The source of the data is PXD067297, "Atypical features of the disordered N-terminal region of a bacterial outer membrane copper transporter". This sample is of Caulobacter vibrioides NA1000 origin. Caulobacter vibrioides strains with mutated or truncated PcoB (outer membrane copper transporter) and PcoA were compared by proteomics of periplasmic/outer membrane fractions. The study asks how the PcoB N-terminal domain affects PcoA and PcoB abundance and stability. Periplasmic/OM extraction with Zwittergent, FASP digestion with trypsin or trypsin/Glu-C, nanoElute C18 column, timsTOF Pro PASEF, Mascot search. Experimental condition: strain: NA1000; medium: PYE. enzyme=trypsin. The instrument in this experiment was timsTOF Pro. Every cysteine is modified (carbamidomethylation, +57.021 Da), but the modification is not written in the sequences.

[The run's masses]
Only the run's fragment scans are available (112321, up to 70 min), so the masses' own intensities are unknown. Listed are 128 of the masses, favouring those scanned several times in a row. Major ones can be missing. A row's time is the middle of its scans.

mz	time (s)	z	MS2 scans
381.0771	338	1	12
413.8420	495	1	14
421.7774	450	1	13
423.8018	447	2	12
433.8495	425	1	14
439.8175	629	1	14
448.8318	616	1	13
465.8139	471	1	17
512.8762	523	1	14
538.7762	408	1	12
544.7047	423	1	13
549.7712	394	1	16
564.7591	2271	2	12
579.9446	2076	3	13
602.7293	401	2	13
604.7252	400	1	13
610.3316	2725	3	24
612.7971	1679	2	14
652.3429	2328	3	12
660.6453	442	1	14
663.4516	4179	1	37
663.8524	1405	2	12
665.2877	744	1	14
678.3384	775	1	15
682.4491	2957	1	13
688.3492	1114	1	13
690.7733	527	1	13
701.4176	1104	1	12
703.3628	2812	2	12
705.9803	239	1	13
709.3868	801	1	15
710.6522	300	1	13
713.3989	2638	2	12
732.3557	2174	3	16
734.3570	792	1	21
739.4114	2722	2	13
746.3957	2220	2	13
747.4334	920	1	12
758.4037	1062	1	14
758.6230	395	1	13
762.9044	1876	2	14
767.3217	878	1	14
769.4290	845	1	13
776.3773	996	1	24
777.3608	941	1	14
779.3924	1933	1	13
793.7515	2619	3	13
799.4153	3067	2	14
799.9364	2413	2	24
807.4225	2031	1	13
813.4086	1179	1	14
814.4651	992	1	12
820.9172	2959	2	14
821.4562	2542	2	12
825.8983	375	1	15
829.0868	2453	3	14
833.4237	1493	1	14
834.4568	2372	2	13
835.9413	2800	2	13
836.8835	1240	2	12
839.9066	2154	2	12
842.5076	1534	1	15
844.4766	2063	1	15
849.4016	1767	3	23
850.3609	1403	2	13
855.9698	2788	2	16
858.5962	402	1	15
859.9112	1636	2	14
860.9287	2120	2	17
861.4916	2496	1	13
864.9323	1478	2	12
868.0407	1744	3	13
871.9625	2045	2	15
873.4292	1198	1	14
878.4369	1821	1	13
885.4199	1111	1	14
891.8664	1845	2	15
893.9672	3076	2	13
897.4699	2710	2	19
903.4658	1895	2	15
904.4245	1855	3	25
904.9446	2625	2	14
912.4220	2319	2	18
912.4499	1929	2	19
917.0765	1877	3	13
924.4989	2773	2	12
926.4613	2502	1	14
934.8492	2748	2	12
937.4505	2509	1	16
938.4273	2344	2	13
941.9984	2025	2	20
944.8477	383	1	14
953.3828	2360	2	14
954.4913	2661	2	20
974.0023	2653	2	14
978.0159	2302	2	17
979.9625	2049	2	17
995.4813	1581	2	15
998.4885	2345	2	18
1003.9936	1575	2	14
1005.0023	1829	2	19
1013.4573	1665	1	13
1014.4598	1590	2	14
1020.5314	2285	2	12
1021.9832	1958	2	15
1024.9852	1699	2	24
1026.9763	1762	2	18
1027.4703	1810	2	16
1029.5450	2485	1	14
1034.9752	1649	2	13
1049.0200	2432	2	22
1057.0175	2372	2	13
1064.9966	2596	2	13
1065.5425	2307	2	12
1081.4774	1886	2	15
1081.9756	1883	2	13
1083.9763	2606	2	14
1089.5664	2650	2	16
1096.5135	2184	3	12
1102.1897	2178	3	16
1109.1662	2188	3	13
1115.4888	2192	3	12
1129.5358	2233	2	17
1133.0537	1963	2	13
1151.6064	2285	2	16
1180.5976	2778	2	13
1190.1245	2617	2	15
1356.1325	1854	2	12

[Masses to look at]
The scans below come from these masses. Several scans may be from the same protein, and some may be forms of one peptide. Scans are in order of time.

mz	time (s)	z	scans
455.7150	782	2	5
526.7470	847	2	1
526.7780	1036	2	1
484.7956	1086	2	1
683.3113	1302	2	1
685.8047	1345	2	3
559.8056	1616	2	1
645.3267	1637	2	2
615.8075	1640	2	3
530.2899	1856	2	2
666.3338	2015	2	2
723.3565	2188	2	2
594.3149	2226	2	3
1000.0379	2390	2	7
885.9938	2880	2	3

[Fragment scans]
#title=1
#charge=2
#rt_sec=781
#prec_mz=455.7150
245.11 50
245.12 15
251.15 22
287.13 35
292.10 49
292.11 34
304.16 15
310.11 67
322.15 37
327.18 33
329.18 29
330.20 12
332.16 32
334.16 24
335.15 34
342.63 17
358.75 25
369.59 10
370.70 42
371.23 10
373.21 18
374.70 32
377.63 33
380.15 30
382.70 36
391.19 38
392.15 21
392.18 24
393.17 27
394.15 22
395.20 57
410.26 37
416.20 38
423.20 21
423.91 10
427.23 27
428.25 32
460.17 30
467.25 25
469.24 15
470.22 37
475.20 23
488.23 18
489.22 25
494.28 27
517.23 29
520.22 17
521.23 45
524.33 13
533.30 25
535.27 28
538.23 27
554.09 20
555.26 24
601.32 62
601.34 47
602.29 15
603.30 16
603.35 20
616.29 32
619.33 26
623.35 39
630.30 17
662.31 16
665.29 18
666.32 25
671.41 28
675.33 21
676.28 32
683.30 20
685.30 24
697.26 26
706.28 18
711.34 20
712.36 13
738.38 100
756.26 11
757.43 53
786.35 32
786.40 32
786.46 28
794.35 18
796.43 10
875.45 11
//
Peptide call: GDHLDKPE (near certain, 98%)
Annotated peaks: 245.12 = y2 | 373.21 = y3 | 488.23 = y4 | 601.32 = y5 | 738.38 = y6 | 310.11 = b3 | 423.20 = b4 | 538.23 = b5 | 666.32 = b6 | 470.22 = y4-H2O | 292.10 = b3-H2O | 520.22 = b5-H2O

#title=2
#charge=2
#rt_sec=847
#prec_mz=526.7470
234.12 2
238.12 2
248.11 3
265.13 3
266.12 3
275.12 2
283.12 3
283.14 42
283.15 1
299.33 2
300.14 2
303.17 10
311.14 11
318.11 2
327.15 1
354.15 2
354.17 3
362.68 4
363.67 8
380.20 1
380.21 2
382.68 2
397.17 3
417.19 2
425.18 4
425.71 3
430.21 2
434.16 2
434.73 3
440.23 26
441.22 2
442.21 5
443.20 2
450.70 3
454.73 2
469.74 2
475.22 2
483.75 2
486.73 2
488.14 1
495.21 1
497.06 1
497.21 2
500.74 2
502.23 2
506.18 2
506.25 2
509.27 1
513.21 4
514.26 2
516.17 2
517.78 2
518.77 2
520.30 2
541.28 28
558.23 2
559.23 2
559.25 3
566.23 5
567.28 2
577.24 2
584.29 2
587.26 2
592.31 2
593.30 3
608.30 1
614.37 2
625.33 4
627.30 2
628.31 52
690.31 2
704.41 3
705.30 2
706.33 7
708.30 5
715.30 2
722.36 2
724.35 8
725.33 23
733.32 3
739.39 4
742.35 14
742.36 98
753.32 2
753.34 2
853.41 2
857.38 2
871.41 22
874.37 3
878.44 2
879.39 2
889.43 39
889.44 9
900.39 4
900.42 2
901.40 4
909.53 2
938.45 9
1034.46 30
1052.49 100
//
Peptide call: YFNSTHGAR (near certain, 99%)
Annotated peaks: 303.17 = y3 | 440.23 = y4 | 541.28 = y5 | 628.31 = y6 | 742.36 = y7 | 889.43 = y8 | 311.14 = b2 | 425.18 = b3 | 724.35 = y7-H2O | 725.33 = y7-NH3 | 362.68 = y7-H2O^2 | 871.41 = y8-H2O | 283.14 = a2 | 1052.49 = p

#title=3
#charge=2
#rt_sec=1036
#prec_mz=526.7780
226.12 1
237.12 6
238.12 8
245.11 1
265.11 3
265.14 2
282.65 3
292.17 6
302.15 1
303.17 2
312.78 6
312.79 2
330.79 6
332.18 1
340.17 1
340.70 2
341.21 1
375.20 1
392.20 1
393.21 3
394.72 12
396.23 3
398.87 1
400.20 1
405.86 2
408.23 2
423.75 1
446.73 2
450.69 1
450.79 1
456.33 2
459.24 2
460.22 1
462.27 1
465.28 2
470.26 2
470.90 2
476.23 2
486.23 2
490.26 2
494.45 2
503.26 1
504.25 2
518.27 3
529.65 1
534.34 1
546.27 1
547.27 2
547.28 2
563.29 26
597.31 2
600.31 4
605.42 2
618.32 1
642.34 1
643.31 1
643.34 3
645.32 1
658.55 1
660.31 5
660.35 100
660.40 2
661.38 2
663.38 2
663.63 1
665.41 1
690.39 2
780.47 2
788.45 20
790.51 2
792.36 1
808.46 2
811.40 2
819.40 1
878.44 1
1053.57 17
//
Peptide call: TYKPPYGAR (near certain, 98%)
Annotated peaks: 303.17 = y3 | 563.29 = y5 | 660.35 = y6 | 788.45 = y7 | 394.72 = y7^2 | 265.11 = b2 | 393.21 = b3 | 490.26 = b4 | 878.44 = b8 | 546.27 = y5-NH3 | 643.31 = y6-NH3 | 375.20 = b3-H2O | 237.12 = a2 | 518.27 = p-NH3^2 | 292.17 = int. YK | 486.23 = int. PPYGA

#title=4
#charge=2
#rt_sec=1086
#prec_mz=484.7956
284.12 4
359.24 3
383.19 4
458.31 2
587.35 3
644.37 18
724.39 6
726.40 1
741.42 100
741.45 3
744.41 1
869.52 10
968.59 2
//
Peptide call: VKPGEVIAR (near certain, 99%)
Annotated peaks: 359.24 = y3 | 458.31 = y4 | 587.35 = y5 | 644.37 = y6 | 741.42 = y7 | 869.52 = y8 | 724.39 = y7-NH3 | 968.59 = p | 284.12 = int. PGE | 383.19 = int. PGEV

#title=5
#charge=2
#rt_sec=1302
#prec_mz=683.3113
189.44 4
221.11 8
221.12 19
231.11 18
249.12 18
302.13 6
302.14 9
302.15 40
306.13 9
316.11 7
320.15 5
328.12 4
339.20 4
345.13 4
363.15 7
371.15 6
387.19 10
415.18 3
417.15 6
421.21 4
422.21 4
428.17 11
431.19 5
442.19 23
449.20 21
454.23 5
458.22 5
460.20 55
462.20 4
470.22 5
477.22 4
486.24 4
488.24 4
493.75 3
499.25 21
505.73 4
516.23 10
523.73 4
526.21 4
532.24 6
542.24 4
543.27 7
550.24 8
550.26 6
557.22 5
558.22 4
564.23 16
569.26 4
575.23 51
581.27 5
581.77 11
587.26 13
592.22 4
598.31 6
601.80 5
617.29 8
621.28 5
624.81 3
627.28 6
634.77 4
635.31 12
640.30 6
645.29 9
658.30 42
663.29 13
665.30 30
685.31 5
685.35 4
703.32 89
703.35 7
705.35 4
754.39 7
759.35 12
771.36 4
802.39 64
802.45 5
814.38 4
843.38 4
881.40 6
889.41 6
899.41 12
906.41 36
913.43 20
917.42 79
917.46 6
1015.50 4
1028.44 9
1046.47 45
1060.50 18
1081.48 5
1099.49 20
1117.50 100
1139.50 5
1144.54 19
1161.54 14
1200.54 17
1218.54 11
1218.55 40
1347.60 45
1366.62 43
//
Peptide call: FTAEDVKDPGTGE (near certain, 99%)
Annotated peaks: 306.13 = y3 | 363.15 = y4 | 460.20 = y5 | 575.23 = y6 | 703.32 = y7 | 802.39 = y8 | 917.42 = y9 | 1046.47 = y10 | 523.73 = y10^2 | 1117.50 = y11 | 1218.54 = y12 | 249.12 = b2 | 449.20 = b4 | 564.23 = b5 | 663.29 = b6 | 906.41 = b8 | 1060.50 = b10 | 1161.54 = b11 | 581.27 = b11^2 | 1218.55 = b12 | 345.13 = y4-H2O | 442.19 = y5-H2O | 557.22 = y6-H2O | 685.31 = y7-H2O | 899.41 = y9-H2O | 1028.44 = y10-H2O | 1099.49 = y11-H2O | 550.24 = y11-H2O^2 | 231.11 = b2-H2O | 302.15 = b3-H2O | 431.19 = b4-H2O | 645.29 = b6-H2O | 889.41 = b8-NH3 | 1200.54 = b12-H2O | 221.12 = a2 | 421.21 = a4 | 635.31 = a6 | 302.14 = int. TAE | 316.11 = int. AED | 371.15 = int. DPGT | 415.18 = int. AEDV | 458.22 = int. DVKD

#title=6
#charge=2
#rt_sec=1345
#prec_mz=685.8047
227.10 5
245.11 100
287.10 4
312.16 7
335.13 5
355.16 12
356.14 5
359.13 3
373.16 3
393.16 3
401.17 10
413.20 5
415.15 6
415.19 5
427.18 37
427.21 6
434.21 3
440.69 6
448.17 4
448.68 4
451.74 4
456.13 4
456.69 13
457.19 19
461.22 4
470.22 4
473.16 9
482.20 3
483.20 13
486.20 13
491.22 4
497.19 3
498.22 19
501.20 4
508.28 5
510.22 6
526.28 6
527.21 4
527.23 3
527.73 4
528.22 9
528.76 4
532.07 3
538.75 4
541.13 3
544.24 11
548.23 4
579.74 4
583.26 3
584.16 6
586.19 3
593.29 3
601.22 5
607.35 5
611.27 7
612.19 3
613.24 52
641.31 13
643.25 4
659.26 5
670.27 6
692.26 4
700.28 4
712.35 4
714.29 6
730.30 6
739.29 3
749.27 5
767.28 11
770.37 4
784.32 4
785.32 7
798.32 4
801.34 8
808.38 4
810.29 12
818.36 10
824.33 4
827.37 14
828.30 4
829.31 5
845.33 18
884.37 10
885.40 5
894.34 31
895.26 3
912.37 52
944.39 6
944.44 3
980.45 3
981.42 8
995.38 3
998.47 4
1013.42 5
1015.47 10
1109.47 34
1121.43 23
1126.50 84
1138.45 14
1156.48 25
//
Peptide call: ITPDVDADGNQPE (near certain, 99%)
Annotated peaks: 245.11 = y2 | 544.24 = y5 | 659.26 = y6 | 730.30 = y7 | 845.33 = y8 | 944.39 = y9 | 1156.48 = y11 | 427.21 = b4 | 526.28 = b5 | 641.31 = b6 | 712.35 = b7 | 827.37 = b8 | 1126.50 = b11 | 227.10 = y2-H2O | 355.16 = y3-H2O | 356.14 = y3-NH3 | 527.21 = y5-NH3 | 828.30 = y8-NH3 | 1138.45 = y11-H2O | 508.28 = b5-H2O | 980.45 = b10-H2O | 981.42 = b10-NH3 | 1109.47 = b11-NH3 | 287.10 = int. DGN | 312.16 = int. PDV | 413.20 = int. TPDV | 427.18 = int. PDVD | 498.22 = int. PDVDA | 613.24 = int. PDVDAD

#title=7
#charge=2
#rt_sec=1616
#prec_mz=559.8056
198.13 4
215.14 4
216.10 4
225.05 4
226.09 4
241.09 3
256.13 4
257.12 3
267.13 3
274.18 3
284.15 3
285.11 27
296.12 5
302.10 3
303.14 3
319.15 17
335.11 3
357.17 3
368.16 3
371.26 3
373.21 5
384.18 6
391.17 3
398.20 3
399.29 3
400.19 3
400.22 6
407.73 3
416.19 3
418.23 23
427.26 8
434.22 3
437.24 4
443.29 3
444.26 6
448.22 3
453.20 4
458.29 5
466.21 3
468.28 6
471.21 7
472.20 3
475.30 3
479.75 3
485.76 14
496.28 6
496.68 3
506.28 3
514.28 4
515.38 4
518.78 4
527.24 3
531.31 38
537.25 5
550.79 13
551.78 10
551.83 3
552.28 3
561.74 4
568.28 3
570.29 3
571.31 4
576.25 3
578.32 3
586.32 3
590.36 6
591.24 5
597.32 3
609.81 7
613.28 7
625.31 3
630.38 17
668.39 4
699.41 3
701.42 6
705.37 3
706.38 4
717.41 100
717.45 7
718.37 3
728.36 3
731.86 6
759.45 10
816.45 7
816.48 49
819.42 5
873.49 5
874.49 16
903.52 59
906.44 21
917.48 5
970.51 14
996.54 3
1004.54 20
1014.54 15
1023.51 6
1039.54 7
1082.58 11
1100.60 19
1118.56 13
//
Peptide call: NTSVSVLVDGK (near certain, 99%)
Annotated peaks: 418.23 = y4 | 531.31 = y5 | 630.38 = y6 | 717.41 = y7 | 816.48 = y8 | 903.52 = y9 | 216.10 = b2 | 400.22 = y4-H2O | 285.11 = b3-H2O | 384.18 = b4-H2O | 472.20 = b5-NH3 | 570.29 = b6-H2O | 550.79 = p-H2O^2 | 373.21 = int. SVSV | 427.26 = int. VLVD

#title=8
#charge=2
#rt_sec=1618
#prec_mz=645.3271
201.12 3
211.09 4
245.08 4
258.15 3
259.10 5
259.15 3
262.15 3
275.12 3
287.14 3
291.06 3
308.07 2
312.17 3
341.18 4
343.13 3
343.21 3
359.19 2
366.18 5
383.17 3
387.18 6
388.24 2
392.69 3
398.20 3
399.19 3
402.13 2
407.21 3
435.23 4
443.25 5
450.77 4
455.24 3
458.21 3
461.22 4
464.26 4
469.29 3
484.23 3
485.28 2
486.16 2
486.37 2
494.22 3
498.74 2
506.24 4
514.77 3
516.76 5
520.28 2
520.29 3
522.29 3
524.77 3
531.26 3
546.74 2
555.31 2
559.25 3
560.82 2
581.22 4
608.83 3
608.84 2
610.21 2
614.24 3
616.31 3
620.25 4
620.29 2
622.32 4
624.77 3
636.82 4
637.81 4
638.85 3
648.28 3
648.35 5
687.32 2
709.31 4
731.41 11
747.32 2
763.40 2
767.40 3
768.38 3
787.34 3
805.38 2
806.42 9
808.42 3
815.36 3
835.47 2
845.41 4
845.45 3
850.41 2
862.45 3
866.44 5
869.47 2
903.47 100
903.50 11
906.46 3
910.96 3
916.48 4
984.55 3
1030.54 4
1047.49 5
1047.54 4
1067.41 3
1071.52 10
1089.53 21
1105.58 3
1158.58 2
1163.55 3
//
Peptide call: SIGEPGTQLTMR (near certain, 99%)
Annotated peaks: 407.21 = y3 | 520.29 = y4 | 648.35 = y5 | 806.42 = y7 | 903.47 = y8 | 516.76 = y9^2 | 1089.53 = y10 | 258.15 = b3 | 387.18 = b4 | 484.23 = b5 | 1071.52 = y10-H2O | 359.19 = a4 | 636.82 = p-NH3^2 | 287.14 = int. GTQ

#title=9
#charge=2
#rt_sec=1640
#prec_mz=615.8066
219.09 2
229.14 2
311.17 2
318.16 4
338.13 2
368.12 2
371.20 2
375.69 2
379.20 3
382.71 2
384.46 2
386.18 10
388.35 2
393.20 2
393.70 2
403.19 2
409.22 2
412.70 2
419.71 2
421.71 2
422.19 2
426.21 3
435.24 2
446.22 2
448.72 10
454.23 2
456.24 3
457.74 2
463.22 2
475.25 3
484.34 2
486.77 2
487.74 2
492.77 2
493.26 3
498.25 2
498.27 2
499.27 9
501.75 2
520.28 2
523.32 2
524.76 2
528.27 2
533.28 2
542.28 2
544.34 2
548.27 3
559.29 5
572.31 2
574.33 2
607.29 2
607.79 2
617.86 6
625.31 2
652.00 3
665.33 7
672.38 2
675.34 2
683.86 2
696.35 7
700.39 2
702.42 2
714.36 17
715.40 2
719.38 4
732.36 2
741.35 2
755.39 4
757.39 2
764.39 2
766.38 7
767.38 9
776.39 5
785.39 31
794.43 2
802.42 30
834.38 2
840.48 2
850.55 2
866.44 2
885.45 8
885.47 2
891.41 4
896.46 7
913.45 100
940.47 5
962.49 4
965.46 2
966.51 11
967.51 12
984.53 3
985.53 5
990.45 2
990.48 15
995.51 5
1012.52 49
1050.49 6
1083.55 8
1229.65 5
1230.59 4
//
Peptide call: TFHIGGTAQVAE (near certain, 99%)
Annotated peaks: 219.09 = y2 | 318.16 = y3 | 446.22 = y4 | 675.34 = y7 | 732.36 = y8 | 386.18 = b3 | 499.27 = b4 | 714.36 = b7 | 785.39 = b8 | 393.20 = b8^2 | 913.45 = b9 | 1012.52 = b10 | 1083.55 = b11 | 542.28 = b11^2 | 965.46 = y10-NH3 | 696.35 = b7-H2O | 767.38 = b8-H2O | 448.72 = b9-NH3^2 | 995.51 = b10-NH3 | 498.25 = b10-NH3^2 | 533.28 = b11-H2O^2 | 984.53 = a10 | 607.29 = p-NH3^2 | 607.79 = p-NH3^2 iso1

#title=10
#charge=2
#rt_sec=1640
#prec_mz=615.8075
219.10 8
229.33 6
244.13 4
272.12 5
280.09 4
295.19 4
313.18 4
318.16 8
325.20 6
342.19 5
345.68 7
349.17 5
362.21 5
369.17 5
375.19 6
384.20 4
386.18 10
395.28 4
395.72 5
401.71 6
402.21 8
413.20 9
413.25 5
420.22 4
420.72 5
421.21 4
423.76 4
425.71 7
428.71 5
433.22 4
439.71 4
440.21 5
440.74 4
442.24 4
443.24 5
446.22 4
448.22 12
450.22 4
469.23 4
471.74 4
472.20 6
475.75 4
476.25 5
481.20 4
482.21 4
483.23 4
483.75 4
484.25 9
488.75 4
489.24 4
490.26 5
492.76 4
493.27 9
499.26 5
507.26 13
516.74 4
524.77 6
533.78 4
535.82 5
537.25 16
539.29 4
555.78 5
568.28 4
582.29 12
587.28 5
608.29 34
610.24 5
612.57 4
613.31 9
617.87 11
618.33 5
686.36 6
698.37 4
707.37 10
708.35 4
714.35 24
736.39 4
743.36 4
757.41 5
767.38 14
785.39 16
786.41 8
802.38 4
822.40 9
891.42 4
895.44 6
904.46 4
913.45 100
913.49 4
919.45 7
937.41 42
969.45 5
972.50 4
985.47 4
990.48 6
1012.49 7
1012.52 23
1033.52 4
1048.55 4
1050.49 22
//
The same precursor as scan 9 and at about the same time. Shared peaks include scan 9's b4, b7, b8, b9, b10, y2, y3 and y4.
Peptide call: TFHIGGTAQVAE (near certain, 99%)
Annotated peaks: 219.10 = y2 | 318.16 = y3 | 446.22 = y4 | 386.18 = b3 | 499.26 = b4 | 613.31 = b6 | 714.35 = b7 | 785.39 = b8 | 913.45 = b9 | 1012.52 = b10 | 483.23 = y10-NH3^2 | 767.38 = b8-H2O | 384.20 = b8-H2O^2 | 895.44 = b9-H2O | 448.22 = b9-H2O^2 | 686.36 = a7

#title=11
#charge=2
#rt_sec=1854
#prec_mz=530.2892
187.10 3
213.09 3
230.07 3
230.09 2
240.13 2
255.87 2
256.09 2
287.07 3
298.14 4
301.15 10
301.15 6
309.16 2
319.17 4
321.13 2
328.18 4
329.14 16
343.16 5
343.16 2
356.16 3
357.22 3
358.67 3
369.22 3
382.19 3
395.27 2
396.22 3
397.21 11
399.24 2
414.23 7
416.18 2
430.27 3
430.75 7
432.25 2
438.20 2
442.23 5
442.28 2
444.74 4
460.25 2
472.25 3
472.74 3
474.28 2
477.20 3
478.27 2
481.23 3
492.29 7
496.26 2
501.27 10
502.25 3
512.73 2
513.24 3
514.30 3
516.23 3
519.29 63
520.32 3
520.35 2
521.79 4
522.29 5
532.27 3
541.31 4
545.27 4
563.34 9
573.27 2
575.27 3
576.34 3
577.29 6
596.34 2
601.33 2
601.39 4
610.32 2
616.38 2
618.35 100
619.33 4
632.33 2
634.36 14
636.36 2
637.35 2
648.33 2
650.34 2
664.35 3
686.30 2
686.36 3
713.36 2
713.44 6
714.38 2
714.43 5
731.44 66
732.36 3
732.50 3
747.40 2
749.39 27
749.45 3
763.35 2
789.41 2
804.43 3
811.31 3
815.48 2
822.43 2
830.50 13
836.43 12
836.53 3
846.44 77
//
Peptide call: GGDVLVSLGSR (near certain, 99%)
Annotated peaks: 319.17 = y3 | 432.25 = y4 | 519.29 = y5 | 618.35 = y6 | 731.44 = y7 | 830.50 = y8 | 230.07 = b3 | 329.14 = b4 | 442.23 = b5 | 541.31 = b6 | 502.25 = y5-NH3 | 601.33 = y6-NH3 | 713.44 = y7-H2O | 357.22 = y7-H2O^2 | 610.32 = b7-H2O | 301.15 = a4 | 521.79 = p-NH3^2 | 522.29 = p-NH3^2 iso1

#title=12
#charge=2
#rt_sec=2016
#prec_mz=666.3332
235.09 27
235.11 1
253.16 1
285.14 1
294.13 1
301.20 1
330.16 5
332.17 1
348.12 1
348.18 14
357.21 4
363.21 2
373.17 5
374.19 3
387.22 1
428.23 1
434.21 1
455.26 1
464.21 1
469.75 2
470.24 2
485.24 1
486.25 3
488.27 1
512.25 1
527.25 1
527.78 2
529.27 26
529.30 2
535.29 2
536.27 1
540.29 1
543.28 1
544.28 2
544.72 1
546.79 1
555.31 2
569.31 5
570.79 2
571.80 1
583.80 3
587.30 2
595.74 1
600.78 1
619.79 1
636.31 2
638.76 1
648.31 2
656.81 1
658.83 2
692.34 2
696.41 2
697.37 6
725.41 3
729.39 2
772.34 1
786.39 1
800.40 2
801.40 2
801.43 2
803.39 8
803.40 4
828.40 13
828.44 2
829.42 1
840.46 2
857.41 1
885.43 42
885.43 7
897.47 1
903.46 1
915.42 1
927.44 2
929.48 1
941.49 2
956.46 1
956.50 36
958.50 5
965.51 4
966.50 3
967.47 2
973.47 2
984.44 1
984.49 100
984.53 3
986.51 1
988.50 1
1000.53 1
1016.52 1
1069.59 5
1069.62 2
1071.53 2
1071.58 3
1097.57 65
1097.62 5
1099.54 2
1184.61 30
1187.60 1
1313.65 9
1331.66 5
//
Peptide call: GSDLRPAMGVLSE (near certain, 99%)
Annotated peaks: 235.09 = y2 | 348.18 = y3 | 803.40 = y8 | 1187.60 = y11 | 373.17 = b4 | 529.27 = b5 | 697.37 = b7 | 828.40 = b8 | 885.43 = b9 | 984.49 = b10 | 1097.57 = b11 | 1184.61 = b12 | 330.16 = y3-H2O | 486.25 = y5-H2O | 941.49 = y9-H2O | 434.21 = b9-H2O^2 | 967.47 = b10-NH3 | 540.29 = b11-H2O^2 | 583.80 = b12-H2O^2 | 800.40 = a8 | 956.50 = a10 | 1331.66 = p | 357.21 = int. GVLS | 569.31 = int. PAMGVL

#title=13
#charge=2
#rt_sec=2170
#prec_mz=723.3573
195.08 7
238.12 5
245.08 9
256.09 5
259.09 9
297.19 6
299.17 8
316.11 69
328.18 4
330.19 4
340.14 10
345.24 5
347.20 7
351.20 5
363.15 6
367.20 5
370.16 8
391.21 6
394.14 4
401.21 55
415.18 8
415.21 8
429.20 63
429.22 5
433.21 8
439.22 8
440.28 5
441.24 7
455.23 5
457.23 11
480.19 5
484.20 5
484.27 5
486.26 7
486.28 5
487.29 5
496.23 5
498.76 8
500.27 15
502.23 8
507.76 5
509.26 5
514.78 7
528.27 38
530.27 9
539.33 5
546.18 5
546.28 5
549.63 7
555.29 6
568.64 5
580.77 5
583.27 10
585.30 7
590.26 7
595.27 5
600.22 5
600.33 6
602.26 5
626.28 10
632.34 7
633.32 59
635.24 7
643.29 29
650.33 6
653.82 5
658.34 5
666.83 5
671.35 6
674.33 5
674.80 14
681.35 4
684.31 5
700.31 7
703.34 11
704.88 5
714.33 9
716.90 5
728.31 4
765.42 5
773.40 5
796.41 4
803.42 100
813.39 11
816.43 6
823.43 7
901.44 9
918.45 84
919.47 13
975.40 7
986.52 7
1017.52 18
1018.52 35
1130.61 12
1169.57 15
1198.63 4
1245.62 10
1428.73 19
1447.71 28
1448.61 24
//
Peptide call: AEDLVDGLSIREE (near certain, 99%)
Annotated peaks: 433.21 = y3 | 546.28 = y4 | 633.32 = y5 | 803.42 = y7 | 918.45 = y8 | 1017.52 = y9 | 509.26 = y9^2 | 1130.61 = y10 | 1245.62 = y11 | 316.11 = b3 | 429.20 = b4 | 528.27 = b5 | 643.29 = b6 | 700.31 = b7 | 813.39 = b8 | 585.30 = b11^2 | 259.09 = y2-H2O | 901.44 = y8-NH3 | 500.27 = y9-H2O^2 | 245.08 = int. ED | 457.23 = int. EDLV | 486.26 = int. SIRE

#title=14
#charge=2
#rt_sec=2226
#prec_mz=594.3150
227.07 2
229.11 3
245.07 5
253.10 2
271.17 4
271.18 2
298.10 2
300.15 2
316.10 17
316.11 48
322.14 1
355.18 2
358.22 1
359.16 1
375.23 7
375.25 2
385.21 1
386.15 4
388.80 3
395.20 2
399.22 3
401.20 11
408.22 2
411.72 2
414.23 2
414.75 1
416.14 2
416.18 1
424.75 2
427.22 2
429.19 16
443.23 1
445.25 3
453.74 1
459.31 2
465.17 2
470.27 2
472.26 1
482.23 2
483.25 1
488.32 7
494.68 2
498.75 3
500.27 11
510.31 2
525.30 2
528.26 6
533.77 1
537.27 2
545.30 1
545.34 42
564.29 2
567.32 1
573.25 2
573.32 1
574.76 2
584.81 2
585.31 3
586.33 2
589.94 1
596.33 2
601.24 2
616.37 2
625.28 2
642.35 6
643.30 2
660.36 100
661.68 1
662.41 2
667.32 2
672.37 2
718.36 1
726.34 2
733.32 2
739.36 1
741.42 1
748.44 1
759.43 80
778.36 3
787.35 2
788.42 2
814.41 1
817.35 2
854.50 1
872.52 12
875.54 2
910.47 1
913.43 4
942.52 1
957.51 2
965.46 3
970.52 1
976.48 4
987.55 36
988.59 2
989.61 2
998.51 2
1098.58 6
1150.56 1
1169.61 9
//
Relative to scan 13, this peptide measures about 258.08 Da lighter. Shared peaks include that scan's b3, b4, b5 and b6. Shifted by that mass: scan 13's y5 to 375.23 (y3 here), y7 to 545.34 (y5 here), y8 to 660.36 (y6 here), y9 to 759.43 (y7 here), y10 to 872.52 (y8 here).
Peptide call: AEDLVDGLSIR (near certain, 99%)
Annotated peaks: 375.23 = y3 | 488.32 = y4 | 545.34 = y5 | 660.36 = y6 | 759.43 = y7 | 872.52 = y8 | 987.55 = y9 | 316.11 = b3 | 429.19 = b4 | 528.26 = b5 | 643.30 = b6 | 271.18 = y2-NH3 | 642.35 = y6-H2O | 741.42 = y7-H2O | 854.50 = y8-H2O | 970.52 = y9-NH3 | 1098.58 = y10-H2O | 298.10 = b3-H2O | 625.28 = b6-H2O | 401.20 = a4 | 500.27 = a5 | 585.31 = p-H2O^2 | 245.07 = int. ED

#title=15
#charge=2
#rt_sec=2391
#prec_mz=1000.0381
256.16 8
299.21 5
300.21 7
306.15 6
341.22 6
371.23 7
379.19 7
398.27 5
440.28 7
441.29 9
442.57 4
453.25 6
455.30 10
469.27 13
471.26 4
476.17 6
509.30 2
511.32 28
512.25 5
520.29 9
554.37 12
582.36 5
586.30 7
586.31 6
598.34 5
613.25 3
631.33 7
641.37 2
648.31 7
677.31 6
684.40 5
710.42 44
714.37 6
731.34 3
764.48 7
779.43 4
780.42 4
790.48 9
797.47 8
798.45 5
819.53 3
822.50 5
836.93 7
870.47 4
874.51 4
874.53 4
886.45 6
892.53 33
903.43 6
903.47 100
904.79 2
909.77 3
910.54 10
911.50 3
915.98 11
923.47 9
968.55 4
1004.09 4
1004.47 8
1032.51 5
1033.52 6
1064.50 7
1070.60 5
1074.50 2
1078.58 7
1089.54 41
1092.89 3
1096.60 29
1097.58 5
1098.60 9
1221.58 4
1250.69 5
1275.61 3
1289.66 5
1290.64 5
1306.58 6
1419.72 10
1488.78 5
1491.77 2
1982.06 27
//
Against scan 8, this peptide measures about 709.42 Da heavier. Recurring here: that scan's y4, y8 and y10. Shifted by that mass: that scan's b4 to 1096.60 (b12 here).
Peptide call: AVGVIAAQSIGEPGTQLTMR (near certain, 99%)
Annotated peaks: 306.15 = y2 | 520.29 = y4 | 903.47 = y8 | 1032.51 = y9 | 1089.54 = y10 | 1289.66 = y12 | 836.93 = y16^2 | 511.32 = b6 | 582.36 = b7 | 710.42 = b8 | 910.54 = b10 | 1096.60 = b12 | 1250.69 = b14 | 631.33 = y5-NH3 | 886.45 = y8-NH3 | 779.43 = b9-H2O | 780.42 = b9-NH3 | 892.53 = b10-H2O | 1078.58 = b12-H2O | 341.22 = int. GVIA | 1033.52 = y9 iso1

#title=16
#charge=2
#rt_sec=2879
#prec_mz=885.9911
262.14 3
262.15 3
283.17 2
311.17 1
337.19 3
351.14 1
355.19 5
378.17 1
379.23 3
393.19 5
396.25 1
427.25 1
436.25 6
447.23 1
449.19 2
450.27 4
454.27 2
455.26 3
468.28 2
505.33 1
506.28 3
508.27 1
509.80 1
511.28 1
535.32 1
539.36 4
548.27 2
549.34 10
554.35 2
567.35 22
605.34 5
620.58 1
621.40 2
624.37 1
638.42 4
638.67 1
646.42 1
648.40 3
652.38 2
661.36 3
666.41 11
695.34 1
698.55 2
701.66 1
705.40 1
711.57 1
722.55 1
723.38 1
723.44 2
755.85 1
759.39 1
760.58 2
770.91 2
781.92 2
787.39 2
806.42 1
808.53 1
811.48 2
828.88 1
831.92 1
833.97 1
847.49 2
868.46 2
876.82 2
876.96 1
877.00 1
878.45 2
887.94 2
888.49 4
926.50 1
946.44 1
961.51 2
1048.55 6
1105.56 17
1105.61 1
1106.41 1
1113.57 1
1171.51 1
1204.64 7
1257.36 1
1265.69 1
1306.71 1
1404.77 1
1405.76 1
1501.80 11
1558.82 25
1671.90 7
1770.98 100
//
Peptide call: VIGPTVVGSDGALVIMSR (near certain, 99%)
Annotated peaks: 262.15 = y2 | 393.19 = y3 | 506.28 = y4 | 605.34 = y5 | 961.51 = y9 | 1048.55 = y10 | 1105.56 = y11 | 1204.64 = y12 | 1404.77 = y14 | 1501.80 = y15 | 1558.82 = y16 | 1671.90 = y17 | 468.28 = b5 | 567.35 = b6 | 666.41 = b7 | 723.44 = b8 | 1265.69 = b14 | 770.91 = y16-H2O^2 | 450.27 = b5-H2O | 549.34 = b6-H2O | 648.40 = b7-H2O | 539.36 = a6 | 638.42 = a7 | 877.00 = p-H2O^2 | 1770.98 = p | 355.19 = int. GPTV | 1405.76 = y14 iso1

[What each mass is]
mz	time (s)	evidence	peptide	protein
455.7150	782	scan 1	GDHLDKPE	rpoC
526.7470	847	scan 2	YFNSTHGAR	rpoC
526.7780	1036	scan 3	TYKPPYGAR	rpoC
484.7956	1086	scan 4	VKPGEVIAR	rpoC
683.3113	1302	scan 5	FTAEDVKDPGTGE	rpoC
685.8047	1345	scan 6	ITPDVDADGNQPE	rpoC
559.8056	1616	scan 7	NTSVSVLVDGK	rpoC
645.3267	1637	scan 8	SIGEPGTQLTMR	rpoC
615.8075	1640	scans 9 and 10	TFHIGGTAQVAE	rpoC
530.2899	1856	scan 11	GGDVLVSLGSR	rpoC
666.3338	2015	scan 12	GSDLRPAMGVLSE	rpoC
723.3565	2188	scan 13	AEDLVDGLSIREE	rpoC
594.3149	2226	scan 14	AEDLVDGLSIR	rpoC
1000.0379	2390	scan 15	AVGVIAAQSIGEPGTQLTMR	rpoC
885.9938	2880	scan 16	VIGPTVVGSDGALVIMSR	rpoC

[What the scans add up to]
- Scans 1, 2, 3, 4, 5, 6, 7, 8, 9, 10, 11, 12, 13, 14, 15 and 16: 15 peptides of DNA-directed RNA polymerase subunit beta' (rpoC, Q9AAU1). These scans cover residues 768-776, 824-834, 839-851, 910-941, 955-983, 987-995, 1030-1042, 1063-1075, 1106-1114, 1168-1180 and 1273-1280 of its 1396 residues.